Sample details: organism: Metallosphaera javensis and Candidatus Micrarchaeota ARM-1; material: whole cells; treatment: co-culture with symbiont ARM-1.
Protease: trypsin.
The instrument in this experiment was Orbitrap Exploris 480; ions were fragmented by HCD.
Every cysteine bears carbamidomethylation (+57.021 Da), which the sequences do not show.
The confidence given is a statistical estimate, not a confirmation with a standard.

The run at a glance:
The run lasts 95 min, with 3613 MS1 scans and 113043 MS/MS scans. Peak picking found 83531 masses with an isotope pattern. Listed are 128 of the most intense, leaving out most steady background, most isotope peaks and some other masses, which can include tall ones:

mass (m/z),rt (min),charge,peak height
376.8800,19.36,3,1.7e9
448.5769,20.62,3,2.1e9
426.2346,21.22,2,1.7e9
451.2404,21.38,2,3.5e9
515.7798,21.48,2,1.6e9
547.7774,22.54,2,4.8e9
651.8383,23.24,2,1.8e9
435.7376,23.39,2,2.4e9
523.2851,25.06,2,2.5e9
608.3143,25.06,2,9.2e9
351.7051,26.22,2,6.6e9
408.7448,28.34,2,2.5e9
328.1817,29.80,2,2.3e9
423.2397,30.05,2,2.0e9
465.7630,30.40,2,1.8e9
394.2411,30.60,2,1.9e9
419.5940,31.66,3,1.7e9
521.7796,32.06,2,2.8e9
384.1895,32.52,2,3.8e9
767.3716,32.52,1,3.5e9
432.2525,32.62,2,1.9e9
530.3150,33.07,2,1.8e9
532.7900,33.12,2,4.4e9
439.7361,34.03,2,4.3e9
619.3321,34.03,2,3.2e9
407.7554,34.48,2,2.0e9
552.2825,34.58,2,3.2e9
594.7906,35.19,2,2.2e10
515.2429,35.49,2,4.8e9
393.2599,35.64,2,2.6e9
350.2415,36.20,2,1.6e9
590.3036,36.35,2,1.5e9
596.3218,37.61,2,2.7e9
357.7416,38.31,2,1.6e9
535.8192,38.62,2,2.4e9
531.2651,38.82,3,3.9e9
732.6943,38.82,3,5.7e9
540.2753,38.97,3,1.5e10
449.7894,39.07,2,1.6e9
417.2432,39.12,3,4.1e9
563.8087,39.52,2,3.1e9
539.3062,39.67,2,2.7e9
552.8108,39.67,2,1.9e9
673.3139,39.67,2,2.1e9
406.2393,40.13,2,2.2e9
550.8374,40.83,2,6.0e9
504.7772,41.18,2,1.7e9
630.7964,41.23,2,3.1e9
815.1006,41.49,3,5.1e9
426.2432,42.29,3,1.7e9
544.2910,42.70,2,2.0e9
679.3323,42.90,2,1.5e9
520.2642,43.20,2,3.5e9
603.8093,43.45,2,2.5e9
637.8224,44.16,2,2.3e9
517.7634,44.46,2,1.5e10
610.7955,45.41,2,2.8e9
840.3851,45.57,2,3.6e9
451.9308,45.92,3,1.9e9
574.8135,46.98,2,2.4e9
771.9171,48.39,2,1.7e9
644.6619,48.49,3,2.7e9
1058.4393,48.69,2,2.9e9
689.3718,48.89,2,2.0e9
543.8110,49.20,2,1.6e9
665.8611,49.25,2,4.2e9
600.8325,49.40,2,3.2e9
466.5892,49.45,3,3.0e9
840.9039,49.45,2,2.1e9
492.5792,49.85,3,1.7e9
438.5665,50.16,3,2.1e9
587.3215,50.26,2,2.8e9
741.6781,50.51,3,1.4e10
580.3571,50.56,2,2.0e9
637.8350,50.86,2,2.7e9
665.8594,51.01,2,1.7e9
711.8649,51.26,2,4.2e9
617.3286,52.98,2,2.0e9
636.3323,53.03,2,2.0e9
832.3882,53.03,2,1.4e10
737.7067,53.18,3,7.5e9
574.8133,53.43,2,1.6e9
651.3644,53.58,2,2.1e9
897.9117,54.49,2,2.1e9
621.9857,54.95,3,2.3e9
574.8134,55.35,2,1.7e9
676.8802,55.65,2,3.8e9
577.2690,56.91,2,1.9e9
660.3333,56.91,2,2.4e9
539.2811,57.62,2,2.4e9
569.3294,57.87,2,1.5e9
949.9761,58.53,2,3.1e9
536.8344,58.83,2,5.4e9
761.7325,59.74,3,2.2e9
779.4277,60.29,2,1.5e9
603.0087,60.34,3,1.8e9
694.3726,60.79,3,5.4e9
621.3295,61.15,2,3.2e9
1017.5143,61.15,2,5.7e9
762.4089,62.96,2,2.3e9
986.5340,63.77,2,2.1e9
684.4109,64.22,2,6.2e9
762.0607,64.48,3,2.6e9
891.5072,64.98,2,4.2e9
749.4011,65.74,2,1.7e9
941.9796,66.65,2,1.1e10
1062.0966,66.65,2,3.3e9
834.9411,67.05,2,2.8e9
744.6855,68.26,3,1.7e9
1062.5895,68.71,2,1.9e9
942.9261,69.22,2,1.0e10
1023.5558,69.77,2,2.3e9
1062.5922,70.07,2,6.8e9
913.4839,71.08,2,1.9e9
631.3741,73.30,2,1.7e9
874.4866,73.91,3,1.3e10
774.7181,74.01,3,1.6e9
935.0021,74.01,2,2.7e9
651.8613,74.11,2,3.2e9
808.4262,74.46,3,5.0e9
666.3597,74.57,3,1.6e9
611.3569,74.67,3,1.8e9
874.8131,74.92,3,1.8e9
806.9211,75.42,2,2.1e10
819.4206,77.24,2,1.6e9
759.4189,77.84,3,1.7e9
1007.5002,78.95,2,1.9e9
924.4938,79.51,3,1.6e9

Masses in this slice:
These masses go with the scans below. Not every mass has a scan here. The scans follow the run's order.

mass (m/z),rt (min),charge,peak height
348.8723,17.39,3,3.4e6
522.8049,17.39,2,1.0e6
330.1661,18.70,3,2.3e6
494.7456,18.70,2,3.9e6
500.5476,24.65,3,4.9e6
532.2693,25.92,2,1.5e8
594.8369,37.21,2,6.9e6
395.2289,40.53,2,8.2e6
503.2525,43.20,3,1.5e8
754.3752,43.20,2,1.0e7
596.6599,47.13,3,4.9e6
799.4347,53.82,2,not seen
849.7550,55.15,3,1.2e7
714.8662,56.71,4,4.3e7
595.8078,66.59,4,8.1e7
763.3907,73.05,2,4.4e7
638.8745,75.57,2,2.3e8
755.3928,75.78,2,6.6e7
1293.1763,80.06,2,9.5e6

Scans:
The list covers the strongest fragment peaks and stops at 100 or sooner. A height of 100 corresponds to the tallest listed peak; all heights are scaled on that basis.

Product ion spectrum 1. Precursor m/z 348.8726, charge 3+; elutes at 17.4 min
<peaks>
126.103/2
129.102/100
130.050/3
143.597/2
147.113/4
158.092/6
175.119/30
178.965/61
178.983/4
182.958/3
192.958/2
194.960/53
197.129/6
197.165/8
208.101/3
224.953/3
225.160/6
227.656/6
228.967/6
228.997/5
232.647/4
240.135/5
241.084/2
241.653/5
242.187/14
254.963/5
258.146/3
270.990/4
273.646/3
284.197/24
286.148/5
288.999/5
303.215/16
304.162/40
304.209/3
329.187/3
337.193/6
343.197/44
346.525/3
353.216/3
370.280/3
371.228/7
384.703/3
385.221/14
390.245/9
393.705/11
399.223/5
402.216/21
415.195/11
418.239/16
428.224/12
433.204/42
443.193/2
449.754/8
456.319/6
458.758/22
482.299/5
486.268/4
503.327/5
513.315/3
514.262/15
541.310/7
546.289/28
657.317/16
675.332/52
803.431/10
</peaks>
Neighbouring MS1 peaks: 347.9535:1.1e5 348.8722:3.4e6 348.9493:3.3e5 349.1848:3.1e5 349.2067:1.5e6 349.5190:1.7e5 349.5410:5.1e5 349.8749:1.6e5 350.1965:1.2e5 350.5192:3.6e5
Sequence: KLKELEER
Confidence: very high, 99%
Labelled peaks: [(675.332, "y5"), (343.197, "p-NH3+++"), (433.204, "y3"), (304.162, "y2"), (175.119, "y1"), (546.289, "y4"), (458.758, "y7++"), (402.216, "y6++"), (657.317, "y5-H2O"), (242.187, "b2"), (393.705, "y6-NH3++"), (415.195, "y3-H2O"), (803.431, "y6"), (449.754, "y7-H2O++"), (371.228, "b6++"), (158.092, "y1-NH3"), (225.160, "b2-NH3"), (482.299, "b4-NH3"), (240.135, "internal-KE-H2O"), (241.653, "b4-NH3++"), (286.148, "y2-H2O"), (273.646, "y4++"), (208.101, "y3-H2O++"), (370.280, "b3"), (258.146, "internal-KE")]

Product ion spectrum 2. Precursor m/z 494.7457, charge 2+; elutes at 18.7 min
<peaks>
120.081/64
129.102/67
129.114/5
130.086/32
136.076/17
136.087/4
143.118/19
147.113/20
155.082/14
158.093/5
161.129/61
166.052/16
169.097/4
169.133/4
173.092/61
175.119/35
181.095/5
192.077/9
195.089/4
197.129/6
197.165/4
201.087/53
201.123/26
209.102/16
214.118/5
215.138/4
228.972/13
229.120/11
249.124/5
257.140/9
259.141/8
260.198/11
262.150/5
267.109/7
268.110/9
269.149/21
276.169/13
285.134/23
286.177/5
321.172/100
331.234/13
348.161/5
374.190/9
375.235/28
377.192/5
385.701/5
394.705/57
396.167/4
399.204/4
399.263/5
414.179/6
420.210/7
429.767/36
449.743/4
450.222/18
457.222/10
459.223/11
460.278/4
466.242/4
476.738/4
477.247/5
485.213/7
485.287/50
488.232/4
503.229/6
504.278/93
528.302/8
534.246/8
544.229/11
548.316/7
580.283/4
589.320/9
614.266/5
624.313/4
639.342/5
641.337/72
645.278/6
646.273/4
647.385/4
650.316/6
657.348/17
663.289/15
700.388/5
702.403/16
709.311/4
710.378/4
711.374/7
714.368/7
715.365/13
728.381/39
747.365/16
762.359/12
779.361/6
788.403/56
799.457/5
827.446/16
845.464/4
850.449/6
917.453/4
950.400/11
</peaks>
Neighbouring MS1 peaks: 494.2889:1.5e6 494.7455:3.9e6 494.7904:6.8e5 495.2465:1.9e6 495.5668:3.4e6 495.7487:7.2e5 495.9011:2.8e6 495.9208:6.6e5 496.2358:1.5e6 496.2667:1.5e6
Sequence: AEFHEVTR
Confidence: very high, 99%
Labelled peaks: [(321.172, "y5++"), (504.278, "y4"), (641.337, "y5"), (120.081, "imm(F)"), (173.092, "a2"), (394.705, "y6++"), (788.403, "y6"), (201.087, "b2"), (175.119, "y1"), (375.235, "y3"), (201.123, "internal-VT"), (285.134, "internal-FH"), (450.222, "y7-H2O++"), (276.169, "y2"), (229.120, "internal-EV"), (459.223, "y7++"), (457.222, "a4"), (257.140, "internal-FH-CO"), (259.141, "y2-NH3"), (267.109, "internal-HE"), (485.213, "b4"), (414.179, "internal-EFH"), (614.266, "b5"), (158.093, "y1-NH3"), (385.701, "y6-H2O++"), (129.114, "imm(R)"), (348.161, "b3"), (917.453, "y7"), (396.167, "internal-EFH-H2O"), (624.313, "y5-NH3")]

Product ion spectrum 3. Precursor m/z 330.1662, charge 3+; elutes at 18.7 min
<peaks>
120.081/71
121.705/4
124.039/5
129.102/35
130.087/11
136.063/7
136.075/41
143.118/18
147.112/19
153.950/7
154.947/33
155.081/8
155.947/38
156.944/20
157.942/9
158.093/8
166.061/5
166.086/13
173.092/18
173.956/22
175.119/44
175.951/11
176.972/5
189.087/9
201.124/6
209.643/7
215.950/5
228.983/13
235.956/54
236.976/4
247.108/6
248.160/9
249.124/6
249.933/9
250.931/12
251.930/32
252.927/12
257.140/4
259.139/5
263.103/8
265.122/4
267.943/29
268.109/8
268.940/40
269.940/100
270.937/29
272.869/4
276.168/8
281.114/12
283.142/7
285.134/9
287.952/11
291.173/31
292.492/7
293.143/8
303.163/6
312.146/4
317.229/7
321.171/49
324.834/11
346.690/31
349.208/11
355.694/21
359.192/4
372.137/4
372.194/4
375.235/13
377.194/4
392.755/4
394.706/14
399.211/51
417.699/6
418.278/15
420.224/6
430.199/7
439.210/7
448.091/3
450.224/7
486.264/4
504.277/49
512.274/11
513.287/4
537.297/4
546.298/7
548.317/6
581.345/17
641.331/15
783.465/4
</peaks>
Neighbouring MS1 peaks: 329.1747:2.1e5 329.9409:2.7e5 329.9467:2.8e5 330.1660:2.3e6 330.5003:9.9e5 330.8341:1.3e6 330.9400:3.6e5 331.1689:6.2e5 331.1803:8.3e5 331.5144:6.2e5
The same neutral mass as scan 2, in a different charge state and at about the same time. Shared peaks include that scan's y1, y2, y3, y4, y5, y5++ and y6++.
Sequence: AEFHEVTR
Confidence: very high, 99%
Labelled peaks: [(120.081, "imm(F)"), (504.277, "y4"), (321.171, "y5++"), (175.119, "y1"), (173.092, "a2"), (641.331, "y5"), (394.706, "y6++"), (375.235, "y3"), (276.168, "y2"), (158.093, "y1-NH3"), (450.224, "y7-H2O++"), (259.139, "y2-NH3"), (486.264, "y4-H2O")]

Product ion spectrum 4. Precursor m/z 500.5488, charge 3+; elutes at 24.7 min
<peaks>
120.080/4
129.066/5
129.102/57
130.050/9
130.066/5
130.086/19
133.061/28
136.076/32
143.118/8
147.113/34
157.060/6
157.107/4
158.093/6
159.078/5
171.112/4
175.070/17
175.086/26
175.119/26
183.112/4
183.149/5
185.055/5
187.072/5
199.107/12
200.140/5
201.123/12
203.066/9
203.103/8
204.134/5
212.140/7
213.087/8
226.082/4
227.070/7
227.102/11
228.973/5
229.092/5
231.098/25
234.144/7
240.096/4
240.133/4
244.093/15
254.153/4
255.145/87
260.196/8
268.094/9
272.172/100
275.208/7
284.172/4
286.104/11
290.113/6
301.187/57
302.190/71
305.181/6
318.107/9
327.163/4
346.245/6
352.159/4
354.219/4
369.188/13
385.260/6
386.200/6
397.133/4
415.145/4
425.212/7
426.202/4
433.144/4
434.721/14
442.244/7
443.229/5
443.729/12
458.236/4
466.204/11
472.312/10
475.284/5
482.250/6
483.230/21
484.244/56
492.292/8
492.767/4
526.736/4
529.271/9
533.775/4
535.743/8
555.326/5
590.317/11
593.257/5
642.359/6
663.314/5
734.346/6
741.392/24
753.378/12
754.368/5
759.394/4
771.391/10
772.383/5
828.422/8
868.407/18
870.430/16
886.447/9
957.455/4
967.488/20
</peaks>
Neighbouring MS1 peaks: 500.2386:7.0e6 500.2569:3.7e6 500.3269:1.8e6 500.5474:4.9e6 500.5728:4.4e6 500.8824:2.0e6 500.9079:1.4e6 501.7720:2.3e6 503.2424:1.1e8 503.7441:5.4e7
Sequence: DQADW(ox)DYDEAKK
Confidence: low, 40%
Labelled peaks: [(129.102, "y1-H2O"), (147.113, "y1"), (136.076, "imm(Y)"), (130.086, "y1-NH3"), (868.407, "y7"), (244.093, "b2"), (753.378, "y6"), (590.317, "y5"), (535.743, "y8++"), (227.070, "b2-NH3"), (275.208, "y2"), (346.245, "y3"), (593.257, "y9++"), (475.284, "y4"), (226.082, "b2-H2O"), (526.736, "y8-H2O++")]

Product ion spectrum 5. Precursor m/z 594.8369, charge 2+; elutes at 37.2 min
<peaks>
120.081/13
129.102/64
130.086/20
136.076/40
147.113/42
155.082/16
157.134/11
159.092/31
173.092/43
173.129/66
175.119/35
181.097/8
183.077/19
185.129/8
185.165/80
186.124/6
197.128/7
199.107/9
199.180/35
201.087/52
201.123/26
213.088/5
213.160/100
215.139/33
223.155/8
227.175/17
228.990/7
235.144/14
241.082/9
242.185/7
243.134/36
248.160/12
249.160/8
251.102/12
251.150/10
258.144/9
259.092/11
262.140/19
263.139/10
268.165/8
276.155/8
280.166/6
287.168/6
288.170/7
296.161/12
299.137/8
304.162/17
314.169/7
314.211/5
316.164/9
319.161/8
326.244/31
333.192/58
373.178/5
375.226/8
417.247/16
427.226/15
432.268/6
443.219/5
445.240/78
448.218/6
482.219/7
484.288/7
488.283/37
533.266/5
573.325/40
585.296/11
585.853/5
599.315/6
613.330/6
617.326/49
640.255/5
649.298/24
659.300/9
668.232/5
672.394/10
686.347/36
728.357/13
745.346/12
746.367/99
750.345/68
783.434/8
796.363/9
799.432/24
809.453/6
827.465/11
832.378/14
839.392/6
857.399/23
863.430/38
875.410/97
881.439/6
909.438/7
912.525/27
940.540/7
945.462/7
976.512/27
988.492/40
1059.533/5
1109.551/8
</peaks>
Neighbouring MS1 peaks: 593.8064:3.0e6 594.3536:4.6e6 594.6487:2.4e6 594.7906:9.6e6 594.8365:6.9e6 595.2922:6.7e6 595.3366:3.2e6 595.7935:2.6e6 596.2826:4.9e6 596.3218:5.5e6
Sequence: VILITGM(ox)PGSGK
Confidence: very high, 99%
Labelled peaks: [(213.160, "b2"), (185.165, "a2"), (445.240, "y5"), (750.345, "y8"), (129.102, "y1-H2O"), (147.113, "y1"), (863.430, "y9"), (686.347, "y8-CH4SO"), (326.244, "b3"), (976.512, "y10"), (799.432, "y9-CH4SO"), (649.298, "y7"), (130.086, "y1-NH3"), (427.226, "y5-H2O"), (585.296, "y7-CH4SO"), (299.137, "internal-PGSG"), (186.124, "y2-H2O")]

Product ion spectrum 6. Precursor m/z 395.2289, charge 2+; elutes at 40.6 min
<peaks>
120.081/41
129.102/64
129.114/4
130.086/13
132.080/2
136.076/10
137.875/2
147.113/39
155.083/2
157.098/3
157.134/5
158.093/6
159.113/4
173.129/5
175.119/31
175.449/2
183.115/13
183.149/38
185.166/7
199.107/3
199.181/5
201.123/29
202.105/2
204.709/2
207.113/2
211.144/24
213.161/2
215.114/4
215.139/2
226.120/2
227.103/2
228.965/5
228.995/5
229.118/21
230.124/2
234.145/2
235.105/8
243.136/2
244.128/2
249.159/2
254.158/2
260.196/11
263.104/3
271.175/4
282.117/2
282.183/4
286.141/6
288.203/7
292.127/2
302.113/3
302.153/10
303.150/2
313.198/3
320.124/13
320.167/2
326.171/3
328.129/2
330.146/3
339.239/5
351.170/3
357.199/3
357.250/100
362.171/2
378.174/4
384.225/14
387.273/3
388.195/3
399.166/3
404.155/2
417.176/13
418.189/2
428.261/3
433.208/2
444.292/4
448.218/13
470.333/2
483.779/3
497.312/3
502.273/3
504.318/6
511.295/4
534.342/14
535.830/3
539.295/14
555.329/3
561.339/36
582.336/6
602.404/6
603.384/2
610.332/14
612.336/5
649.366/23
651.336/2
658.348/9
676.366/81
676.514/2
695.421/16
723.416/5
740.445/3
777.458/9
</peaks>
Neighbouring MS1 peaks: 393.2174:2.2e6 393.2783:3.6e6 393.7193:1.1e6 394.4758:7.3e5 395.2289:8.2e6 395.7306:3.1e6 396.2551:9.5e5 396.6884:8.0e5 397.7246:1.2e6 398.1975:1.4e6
Sequence: IDGFPIK
Confidence: very high, 99%
Labelled peaks: [(357.250, "y3"), (676.366, "y6"), (129.102, "y1-H2O"), (120.081, "imm(F)"), (147.113, "y1"), (183.149, "internal-PI-CO"), (561.339, "y5"), (201.123, "a2"), (211.144, "internal-PI"), (229.118, "b2"), (417.176, "internal-DGFP"), (130.086, "y1-NH3"), (320.124, "internal-DGF"), (260.196, "y2"), (302.153, "internal-GFP"), (286.141, "b3"), (504.318, "y4"), (339.239, "y3-H2O"), (433.208, "b4")]

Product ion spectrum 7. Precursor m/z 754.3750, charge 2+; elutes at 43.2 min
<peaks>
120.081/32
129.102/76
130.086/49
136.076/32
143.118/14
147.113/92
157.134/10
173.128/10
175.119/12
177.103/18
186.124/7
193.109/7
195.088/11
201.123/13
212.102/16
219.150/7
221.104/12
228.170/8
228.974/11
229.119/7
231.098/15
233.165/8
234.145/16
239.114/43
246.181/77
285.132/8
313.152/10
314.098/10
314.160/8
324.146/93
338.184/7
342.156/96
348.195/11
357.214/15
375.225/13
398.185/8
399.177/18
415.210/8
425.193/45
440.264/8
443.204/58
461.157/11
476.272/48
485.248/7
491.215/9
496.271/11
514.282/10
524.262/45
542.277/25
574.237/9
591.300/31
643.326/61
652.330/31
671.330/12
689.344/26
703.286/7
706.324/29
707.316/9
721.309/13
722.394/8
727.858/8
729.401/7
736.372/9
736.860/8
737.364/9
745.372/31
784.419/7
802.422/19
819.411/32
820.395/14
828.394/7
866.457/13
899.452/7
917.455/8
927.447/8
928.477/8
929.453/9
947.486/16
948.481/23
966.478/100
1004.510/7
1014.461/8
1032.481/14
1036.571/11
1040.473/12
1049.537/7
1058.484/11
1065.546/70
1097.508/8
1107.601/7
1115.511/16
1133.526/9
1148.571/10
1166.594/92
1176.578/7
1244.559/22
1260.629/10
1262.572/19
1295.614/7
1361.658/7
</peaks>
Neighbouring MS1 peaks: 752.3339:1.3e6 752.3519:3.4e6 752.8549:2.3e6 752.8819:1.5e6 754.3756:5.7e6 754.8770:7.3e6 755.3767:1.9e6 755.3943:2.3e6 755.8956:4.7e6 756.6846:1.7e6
Sequence: GFHTVFIDDTEVK
Confidence: very high, 99%
Labelled peaks: [(966.478, "y8"), (342.156, "b3"), (324.146, "b3-H2O"), (1166.594, "y10"), (147.113, "y1"), (246.181, "y2"), (129.102, "y1-H2O"), (1065.546, "y9"), (643.326, "y11-H2O++"), (443.204, "b4"), (130.086, "y1-NH3"), (476.272, "y4"), (524.262, "b5-H2O"), (425.193, "b4-H2O"), (239.114, "internal-HT"), (819.411, "y7"), (120.081, "imm(F)"), (652.330, "y11++"), (591.300, "y5"), (745.372, "p-H2O++"), (706.324, "y6"), (689.344, "b6"), (542.277, "b5"), (1244.559, "b11-H2O"), (1262.572, "b11"), (802.422, "b7"), (177.103, "a2"), (1115.511, "b10-H2O"), (231.098, "internal-TE"), (357.214, "y3-H2O"), (1032.481, "b9"), (201.123, "internal-TV"), (375.225, "y3"), (221.104, "internal-HT-H2O"), (671.330, "b6-H2O"), (348.195, "internal-TVF"), (173.128, "internal-TV-CO"), (491.215, "internal-FIDD"), (1133.526, "b10"), (314.160, "a3"), (415.210, "a4"), (917.455, "b8"), (228.170, "y2-H2O"), (1014.461, "b9-H2O"), (784.419, "b7-H2O"), (338.184, "internal-HTV"), (485.248, "internal-FHTV"), (229.119, "internal-ID")]

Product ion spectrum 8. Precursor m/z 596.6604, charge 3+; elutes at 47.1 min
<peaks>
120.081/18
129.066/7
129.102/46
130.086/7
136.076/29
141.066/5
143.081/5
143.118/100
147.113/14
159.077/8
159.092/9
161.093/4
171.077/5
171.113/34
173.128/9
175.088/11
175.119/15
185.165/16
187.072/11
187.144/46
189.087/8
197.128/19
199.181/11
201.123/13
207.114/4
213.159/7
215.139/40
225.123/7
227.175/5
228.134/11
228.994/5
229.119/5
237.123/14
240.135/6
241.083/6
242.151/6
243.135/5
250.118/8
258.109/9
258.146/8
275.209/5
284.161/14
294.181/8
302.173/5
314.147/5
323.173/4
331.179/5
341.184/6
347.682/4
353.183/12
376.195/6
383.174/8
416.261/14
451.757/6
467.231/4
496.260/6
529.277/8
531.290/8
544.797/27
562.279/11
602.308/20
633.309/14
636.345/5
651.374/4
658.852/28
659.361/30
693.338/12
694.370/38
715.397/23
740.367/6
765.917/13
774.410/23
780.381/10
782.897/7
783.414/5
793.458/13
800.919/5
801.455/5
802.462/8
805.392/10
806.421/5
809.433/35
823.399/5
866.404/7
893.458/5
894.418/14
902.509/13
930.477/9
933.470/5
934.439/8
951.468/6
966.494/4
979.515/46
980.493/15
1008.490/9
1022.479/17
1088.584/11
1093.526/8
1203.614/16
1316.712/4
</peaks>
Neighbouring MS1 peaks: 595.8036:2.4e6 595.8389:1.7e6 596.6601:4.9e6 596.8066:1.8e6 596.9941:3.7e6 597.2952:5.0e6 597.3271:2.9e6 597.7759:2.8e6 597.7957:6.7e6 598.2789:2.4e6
Sequence: GLSTLIDWKDKDAIGR
Confidence: very high, 99%
Labelled peaks: [(143.118, "a2"), (809.433, "y14++"), (171.113, "b2"), (658.852, "y11++"), (544.797, "y9++"), (774.410, "y7"), (715.397, "y12++"), (602.308, "y10++"), (1203.614, "y10"), (175.119, "y1"), (284.161, "internal-LST-H2O"), (416.261, "y4"), (902.509, "y8"), (765.917, "y13++"), (1088.584, "y9"), (159.092, "imm(W)"), (531.290, "y5"), (258.146, "b3"), (451.757, "y8++"), (240.135, "b3-H2O"), (242.151, "internal-AIG"), (341.184, "b4-H2O"), (302.173, "internal-LST"), (800.919, "y14-NH3++")]

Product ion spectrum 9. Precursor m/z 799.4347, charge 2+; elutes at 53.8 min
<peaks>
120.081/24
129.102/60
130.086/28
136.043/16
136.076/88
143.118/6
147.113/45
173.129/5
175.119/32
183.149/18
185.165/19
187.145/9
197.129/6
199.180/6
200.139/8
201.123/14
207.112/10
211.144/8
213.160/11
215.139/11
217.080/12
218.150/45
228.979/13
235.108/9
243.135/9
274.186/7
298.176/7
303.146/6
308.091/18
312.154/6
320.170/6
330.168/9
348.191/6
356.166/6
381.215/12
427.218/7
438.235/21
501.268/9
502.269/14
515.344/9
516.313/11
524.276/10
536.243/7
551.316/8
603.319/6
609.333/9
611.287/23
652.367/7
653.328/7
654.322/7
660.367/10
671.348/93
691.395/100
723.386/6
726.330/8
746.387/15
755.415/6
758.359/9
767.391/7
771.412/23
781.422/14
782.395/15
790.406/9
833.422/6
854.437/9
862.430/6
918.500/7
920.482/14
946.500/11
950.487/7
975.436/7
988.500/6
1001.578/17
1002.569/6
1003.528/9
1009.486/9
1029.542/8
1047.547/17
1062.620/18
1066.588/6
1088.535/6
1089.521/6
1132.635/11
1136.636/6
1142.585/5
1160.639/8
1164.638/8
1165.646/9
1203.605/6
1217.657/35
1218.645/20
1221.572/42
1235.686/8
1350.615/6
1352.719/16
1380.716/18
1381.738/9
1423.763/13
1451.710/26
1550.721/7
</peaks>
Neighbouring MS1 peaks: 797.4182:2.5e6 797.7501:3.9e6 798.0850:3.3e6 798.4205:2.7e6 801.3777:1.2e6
Sequence: TDYRPLSITLGYAK
Confidence: very high, 99%
Labelled peaks: [(691.395, "y12++"), (136.076, "imm(Y)"), (129.102, "y1-H2O"), (147.113, "y1"), (218.150, "y2"), (1217.657, "b11"), (130.086, "y1-NH3"), (438.235, "y4"), (1062.620, "y10"), (1380.716, "b12"), (1047.547, "b9"), (1352.719, "a12"), (746.387, "b6"), (201.123, "y2-NH3"), (217.080, "b2"), (381.215, "y3"), (946.500, "b8"), (1132.635, "a10"), (524.276, "b9++"), (609.333, "b11++"), (1160.639, "b10"), (200.139, "y2-H2O"), (1029.542, "b9-H2O"), (551.316, "y5"), (536.243, "b4"), (298.176, "internal-PLS"), (652.367, "y6"), (918.500, "a8"), (833.422, "b7")]

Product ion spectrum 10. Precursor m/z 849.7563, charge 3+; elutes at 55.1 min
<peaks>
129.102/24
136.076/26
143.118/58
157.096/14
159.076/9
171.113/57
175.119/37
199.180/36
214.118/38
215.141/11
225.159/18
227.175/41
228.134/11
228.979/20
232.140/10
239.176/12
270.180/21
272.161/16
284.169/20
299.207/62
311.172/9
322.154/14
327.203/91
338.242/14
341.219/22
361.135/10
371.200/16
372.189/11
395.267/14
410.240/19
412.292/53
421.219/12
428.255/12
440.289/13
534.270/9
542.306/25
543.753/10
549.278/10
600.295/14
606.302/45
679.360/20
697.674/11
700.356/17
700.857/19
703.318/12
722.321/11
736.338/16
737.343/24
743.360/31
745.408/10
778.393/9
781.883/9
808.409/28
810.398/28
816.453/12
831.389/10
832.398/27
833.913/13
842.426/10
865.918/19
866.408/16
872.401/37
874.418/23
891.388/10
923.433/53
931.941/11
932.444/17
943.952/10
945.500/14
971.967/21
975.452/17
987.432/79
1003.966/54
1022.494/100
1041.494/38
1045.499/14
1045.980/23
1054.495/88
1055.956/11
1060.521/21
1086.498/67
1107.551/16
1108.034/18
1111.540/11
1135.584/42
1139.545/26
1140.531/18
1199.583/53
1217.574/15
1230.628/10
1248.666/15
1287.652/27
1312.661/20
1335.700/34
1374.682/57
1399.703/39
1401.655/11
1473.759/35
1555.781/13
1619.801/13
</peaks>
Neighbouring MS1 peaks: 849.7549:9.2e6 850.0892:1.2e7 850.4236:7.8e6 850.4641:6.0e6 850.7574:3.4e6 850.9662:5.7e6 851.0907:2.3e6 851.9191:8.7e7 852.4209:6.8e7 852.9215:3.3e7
Sequence: not identified

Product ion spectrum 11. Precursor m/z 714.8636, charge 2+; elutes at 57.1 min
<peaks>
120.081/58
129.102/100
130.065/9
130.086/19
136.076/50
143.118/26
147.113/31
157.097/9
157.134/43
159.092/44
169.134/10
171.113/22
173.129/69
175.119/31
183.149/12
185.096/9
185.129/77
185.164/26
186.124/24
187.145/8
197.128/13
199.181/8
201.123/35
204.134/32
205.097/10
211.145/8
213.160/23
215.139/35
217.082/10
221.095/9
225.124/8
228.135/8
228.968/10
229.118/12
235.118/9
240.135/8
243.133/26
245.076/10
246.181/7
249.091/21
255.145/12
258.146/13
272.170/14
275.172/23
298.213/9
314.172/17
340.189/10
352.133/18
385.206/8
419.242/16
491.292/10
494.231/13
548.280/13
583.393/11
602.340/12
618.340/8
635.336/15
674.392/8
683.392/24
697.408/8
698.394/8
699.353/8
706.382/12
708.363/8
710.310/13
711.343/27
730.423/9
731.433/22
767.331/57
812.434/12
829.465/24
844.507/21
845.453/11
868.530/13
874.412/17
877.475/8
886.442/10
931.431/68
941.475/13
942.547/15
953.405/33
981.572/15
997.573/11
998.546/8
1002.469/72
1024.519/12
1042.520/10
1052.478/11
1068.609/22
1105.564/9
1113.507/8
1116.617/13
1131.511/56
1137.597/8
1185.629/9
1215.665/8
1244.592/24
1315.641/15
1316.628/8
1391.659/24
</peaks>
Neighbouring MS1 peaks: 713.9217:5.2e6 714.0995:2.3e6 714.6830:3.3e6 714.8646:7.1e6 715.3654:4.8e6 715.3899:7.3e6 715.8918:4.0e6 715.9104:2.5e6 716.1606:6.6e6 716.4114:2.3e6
Sequence: IALEAGYYEFPR
Confidence: very high, 99%
Labelled peaks: [(185.129, "b2"), (1002.469, "y8"), (931.431, "y7"), (120.081, "imm(F)"), (1131.511, "y9"), (136.076, "imm(Y)"), (157.134, "a2"), (175.119, "y1"), (711.343, "y5"), (1244.592, "y10"), (874.412, "y6"), (314.172, "internal-ALE"), (419.242, "y3"), (1315.641, "y11"), (272.170, "y2"), (548.280, "y4"), (255.145, "y2-NH3"), (298.213, "b3"), (1113.507, "y9-H2O"), (385.206, "internal-ALEA")]

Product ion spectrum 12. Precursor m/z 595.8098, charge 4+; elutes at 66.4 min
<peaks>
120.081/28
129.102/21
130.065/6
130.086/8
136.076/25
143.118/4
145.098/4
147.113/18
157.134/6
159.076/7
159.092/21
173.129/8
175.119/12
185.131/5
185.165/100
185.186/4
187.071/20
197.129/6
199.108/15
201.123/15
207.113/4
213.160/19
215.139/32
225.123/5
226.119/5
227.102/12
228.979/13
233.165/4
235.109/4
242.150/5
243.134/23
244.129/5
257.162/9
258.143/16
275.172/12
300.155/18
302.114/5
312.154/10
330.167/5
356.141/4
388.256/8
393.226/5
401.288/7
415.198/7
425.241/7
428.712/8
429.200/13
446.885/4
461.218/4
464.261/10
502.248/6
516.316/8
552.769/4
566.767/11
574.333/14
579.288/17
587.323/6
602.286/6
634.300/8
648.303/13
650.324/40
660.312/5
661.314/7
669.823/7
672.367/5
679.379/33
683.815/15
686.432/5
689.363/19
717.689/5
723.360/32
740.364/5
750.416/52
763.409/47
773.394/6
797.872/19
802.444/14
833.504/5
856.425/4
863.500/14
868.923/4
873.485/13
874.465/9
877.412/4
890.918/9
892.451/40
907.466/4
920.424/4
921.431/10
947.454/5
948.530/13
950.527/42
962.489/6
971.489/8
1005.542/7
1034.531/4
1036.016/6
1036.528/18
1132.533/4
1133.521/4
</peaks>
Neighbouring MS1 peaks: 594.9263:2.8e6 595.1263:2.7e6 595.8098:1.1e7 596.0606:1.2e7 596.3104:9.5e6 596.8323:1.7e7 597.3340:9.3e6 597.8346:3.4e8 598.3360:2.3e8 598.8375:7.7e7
Sequence: VIPEETRKDFEYALDWLQK
Confidence: very high, 99%
Labelled peaks: [(185.165, "a2"), (723.360, "y17+++"), (120.081, "imm(F)"), (136.076, "imm(Y)"), (159.092, "imm(W)"), (129.102, "y1-H2O"), (689.363, "y5"), (213.160, "b2"), (147.113, "y1"), (300.155, "internal-ALD"), (258.143, "y2-NH3"), (574.333, "y4"), (802.444, "y6"), (873.485, "y7"), (275.172, "y2"), (257.162, "y2-H2O"), (130.086, "y1-NH3"), (388.256, "y3"), (971.489, "y15++"), (415.198, "internal-LDW"), (1036.016, "y16++"), (962.489, "y15-H2O++")]

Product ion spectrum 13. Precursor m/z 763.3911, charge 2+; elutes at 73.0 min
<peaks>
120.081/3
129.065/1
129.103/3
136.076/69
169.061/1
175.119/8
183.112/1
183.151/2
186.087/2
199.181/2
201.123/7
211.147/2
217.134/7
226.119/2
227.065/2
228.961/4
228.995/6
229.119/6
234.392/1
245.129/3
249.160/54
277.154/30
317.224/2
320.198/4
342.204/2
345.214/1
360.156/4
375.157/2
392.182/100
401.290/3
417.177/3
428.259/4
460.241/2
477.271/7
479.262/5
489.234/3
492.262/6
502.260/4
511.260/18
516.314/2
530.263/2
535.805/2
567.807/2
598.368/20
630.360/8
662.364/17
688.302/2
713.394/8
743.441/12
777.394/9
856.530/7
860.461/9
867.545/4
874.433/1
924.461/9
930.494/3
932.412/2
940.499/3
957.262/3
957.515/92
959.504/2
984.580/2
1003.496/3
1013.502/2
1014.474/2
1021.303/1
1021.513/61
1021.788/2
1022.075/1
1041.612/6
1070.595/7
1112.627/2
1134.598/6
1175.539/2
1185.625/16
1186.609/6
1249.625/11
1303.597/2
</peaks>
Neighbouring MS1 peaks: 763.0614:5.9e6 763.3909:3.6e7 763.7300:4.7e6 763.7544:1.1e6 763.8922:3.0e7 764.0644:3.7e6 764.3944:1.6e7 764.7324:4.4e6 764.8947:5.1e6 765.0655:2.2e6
Sequence: YLDLPFDGIGLM(ox)R
Confidence: very high, 99%
Labelled peaks: [(392.182, "b3"), (957.515, "y9-CH4SO"), (136.076, "imm(Y)"), (1021.513, "y9"), (249.160, "a2"), (277.154, "b2"), (598.368, "y6-CH4SO"), (511.260, "y9++"), (662.364, "y6"), (1185.625, "y11-CH4SO"), (1249.625, "y11"), (777.394, "y7"), (860.461, "y8-CH4SO"), (924.461, "y8"), (175.119, "y1"), (713.394, "y7-CH4SO"), (217.134, "internal-PF-CO"), (1070.595, "y10-CH4SO"), (201.123, "internal-LD-CO"), (492.262, "y4"), (1186.609, "b11-H2O"), (1134.598, "y10"), (229.119, "internal-LD"), (479.262, "y9-CH4SO++"), (360.156, "internal-PFD"), (502.260, "y9-H2O++"), (428.259, "y4-CH4SO"), (245.129, "internal-PF"), (120.081, "imm(F)"), (417.177, "internal-PFDG"), (1003.496, "y9-H2O"), (342.204, "internal-LDL"), (567.807, "y10++"), (535.805, "y10-CH4SO++"), (530.263, "internal-PFDGI")]

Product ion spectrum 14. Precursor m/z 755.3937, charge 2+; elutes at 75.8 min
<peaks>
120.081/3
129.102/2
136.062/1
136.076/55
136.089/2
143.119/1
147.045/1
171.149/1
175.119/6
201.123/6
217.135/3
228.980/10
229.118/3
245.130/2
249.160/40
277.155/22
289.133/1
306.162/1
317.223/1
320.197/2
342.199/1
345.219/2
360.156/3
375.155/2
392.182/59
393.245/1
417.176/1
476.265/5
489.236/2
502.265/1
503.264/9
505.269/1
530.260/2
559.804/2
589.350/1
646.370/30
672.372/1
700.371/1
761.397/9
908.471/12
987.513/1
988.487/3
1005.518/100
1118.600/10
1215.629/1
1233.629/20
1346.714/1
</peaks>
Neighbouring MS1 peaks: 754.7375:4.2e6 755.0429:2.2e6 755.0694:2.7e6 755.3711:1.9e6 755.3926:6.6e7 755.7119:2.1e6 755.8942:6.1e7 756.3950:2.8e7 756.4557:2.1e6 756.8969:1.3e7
Compared with scan 13, the neutral mass is about 15.99 Da lighter. The peaks in common include scan 13's b2, b3 and y1. Shifted by that mass: that scan's y4 to 476.265, y6 to 646.370, y7 to 761.397, y8 to 908.471, y9 to 1005.518.
Sequence: YLDLPFDGIGLMR
Confidence: very high, 99%
Labelled peaks: [(1005.518, "y9"), (392.182, "b3"), (136.076, "imm(Y)"), (249.160, "a2"), (646.370, "y6"), (277.155, "b2"), (1233.629, "y11"), (908.471, "y8"), (1118.600, "y10"), (503.264, "y9++"), (761.397, "y7"), (175.119, "y1"), (201.123, "internal-LD-CO"), (476.265, "y4"), (217.135, "internal-PF-CO"), (988.487, "y9-NH3"), (120.081, "imm(F)"), (229.118, "internal-LD"), (360.156, "internal-PFD"), (245.130, "internal-PF"), (559.804, "y10++"), (530.260, "internal-PFDGI"), (987.513, "y9-H2O"), (417.176, "internal-PFDG"), (1346.714, "y12"), (306.162, "y2"), (1215.629, "y11-H2O"), (589.350, "y5"), (289.133, "y2-NH3"), (505.269, "b4")]

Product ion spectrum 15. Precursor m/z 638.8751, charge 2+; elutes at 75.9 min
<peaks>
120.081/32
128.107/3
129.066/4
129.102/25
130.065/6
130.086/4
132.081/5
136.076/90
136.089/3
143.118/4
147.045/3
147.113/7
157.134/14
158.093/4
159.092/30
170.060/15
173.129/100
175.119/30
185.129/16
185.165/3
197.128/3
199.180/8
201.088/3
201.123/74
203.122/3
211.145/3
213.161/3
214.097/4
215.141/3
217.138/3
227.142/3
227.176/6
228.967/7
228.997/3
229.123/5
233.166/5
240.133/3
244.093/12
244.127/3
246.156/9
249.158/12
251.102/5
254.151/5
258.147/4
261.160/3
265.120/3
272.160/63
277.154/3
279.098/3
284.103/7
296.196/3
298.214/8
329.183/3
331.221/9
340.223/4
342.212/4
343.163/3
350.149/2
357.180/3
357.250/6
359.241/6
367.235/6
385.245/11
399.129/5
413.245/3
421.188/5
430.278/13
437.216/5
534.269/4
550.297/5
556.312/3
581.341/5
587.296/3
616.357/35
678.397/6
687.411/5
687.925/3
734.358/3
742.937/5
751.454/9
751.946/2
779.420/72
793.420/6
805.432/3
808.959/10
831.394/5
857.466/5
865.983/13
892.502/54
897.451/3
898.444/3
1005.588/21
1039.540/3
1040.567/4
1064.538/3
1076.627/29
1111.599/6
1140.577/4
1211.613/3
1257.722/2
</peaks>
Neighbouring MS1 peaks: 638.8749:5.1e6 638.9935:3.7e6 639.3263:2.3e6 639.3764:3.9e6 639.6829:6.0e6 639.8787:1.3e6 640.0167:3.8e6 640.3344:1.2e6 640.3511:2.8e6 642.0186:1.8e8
Sequence: SLALLYWALAR
Confidence: very high, 99%
Labelled peaks: [(173.129, "a2"), (136.076, "imm(Y)"), (201.123, "b2"), (779.420, "y6"), (272.160, "b3"), (892.502, "y7"), (616.357, "y5"), (159.092, "imm(W)"), (175.119, "y1"), (1076.627, "y9"), (1005.588, "y8"), (185.129, "internal-LA"), (157.134, "internal-LA-CO"), (430.278, "y4"), (249.158, "internal-LY-CO"), (385.245, "b4"), (246.156, "y2"), (298.214, "internal-LAL"), (199.180, "internal-LL-CO"), (367.235, "b4-H2O"), (357.250, "a4"), (359.241, "y3"), (227.176, "internal-LL"), (254.151, "b3-H2O"), (421.188, "internal-YWA"), (534.269, "internal-LYWA"), (342.212, "y3-NH3"), (158.093, "y1-NH3"), (277.154, "internal-LY"), (350.149, "internal-YW")]

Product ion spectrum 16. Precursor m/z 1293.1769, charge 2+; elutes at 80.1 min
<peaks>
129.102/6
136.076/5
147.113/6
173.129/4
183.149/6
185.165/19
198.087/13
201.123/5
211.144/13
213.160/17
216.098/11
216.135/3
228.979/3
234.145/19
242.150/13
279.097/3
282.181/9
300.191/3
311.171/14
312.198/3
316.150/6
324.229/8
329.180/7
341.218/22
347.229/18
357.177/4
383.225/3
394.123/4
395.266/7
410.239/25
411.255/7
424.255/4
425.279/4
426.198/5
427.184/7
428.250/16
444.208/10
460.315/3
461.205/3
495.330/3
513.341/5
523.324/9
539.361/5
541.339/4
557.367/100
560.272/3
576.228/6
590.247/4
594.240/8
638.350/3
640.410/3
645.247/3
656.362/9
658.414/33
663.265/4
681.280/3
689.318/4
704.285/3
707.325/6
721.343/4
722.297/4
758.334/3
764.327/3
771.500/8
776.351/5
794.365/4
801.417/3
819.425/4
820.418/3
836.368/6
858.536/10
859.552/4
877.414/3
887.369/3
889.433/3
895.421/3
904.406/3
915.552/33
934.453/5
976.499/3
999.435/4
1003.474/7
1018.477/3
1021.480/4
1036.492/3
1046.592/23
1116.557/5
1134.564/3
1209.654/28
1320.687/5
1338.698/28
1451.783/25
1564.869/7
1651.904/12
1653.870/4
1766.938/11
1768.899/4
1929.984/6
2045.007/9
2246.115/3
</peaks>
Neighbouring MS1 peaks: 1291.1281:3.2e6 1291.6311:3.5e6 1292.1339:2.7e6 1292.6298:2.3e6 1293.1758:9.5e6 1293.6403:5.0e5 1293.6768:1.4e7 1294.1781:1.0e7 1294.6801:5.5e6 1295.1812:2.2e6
Sequence: VLQSIDYDSLLEYMGSLTPLLSK
Confidence: very high, 99%
Labelled peaks: [(557.367, "y5"), (658.414, "y6"), (915.552, "y9"), (1209.654, "y11"), (1338.698, "y12"), (410.239, "b4-H2O"), (1451.783, "y13"), (1046.592, "y10"), (341.218, "b3"), (234.145, "y2"), (185.165, "a2"), (347.229, "y3"), (213.160, "b2"), (428.250, "b4"), (311.171, "internal-LQS-H2O"), (198.087, "internal-QS-H2O"), (211.144, "internal-PL"), (242.150, "internal-LQ"), (1651.904, "y15"), (216.098, "internal-QS"), (1766.938, "y16"), (444.208, "internal-QSID"), (858.536, "y8"), (656.362, "b6"), (2045.007, "y18"), (523.324, "b5-H2O"), (771.500, "y7"), (324.229, "internal-PLL"), (1564.869, "y14"), (329.180, "internal-LQS"), (1003.474, "b9-H2O"), (147.113, "y1"), (183.149, "internal-PL-CO"), (1929.984, "y17"), (129.102, "y1-H2O"), (316.150, "internal-SID"), (201.123, "internal-SI"), (934.453, "b8"), (136.076, "imm(Y)"), (1116.557, "b10-H2O"), (513.341, "a5"), (1320.687, "y12-H2O"), (1021.480, "b9"), (173.129, "internal-SI-CO"), (394.123, "internal-DYD"), (819.425, "b7"), (425.279, "internal-LTPL"), (541.339, "b5"), (279.097, "internal-DY"), (460.315, "y4"), (1134.564, "b10"), (638.350, "b6-H2O"), (216.135, "y2-H2O"), (801.417, "b7-H2O")]

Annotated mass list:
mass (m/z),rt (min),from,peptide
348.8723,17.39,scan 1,KLKELEER
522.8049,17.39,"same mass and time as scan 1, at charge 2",KLKELEER
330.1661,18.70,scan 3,AEFHEVTR
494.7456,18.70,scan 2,AEFHEVTR
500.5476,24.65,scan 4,DQADW(ox)DYDEAKK (only a guess)
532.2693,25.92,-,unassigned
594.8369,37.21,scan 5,VILITGM(ox)PGSGK
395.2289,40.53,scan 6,IDGFPIK
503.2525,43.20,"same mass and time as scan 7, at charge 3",GFHTVFIDDTEVK
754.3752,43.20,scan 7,GFHTVFIDDTEVK
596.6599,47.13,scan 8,GLSTLIDWKDKDAIGR
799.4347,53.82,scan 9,TDYRPLSITLGYAK
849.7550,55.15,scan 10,unassigned
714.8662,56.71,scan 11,IALEAGYYEFPR
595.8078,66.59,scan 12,VIPEETRKDFEYALDWLQK
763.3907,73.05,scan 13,YLDLPFDGIGLM(ox)R
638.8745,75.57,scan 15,SLALLYWALAR
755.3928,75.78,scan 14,YLDLPFDGIGLMR
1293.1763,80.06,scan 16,VLQSIDYDSLLEYMGSLTPLLSK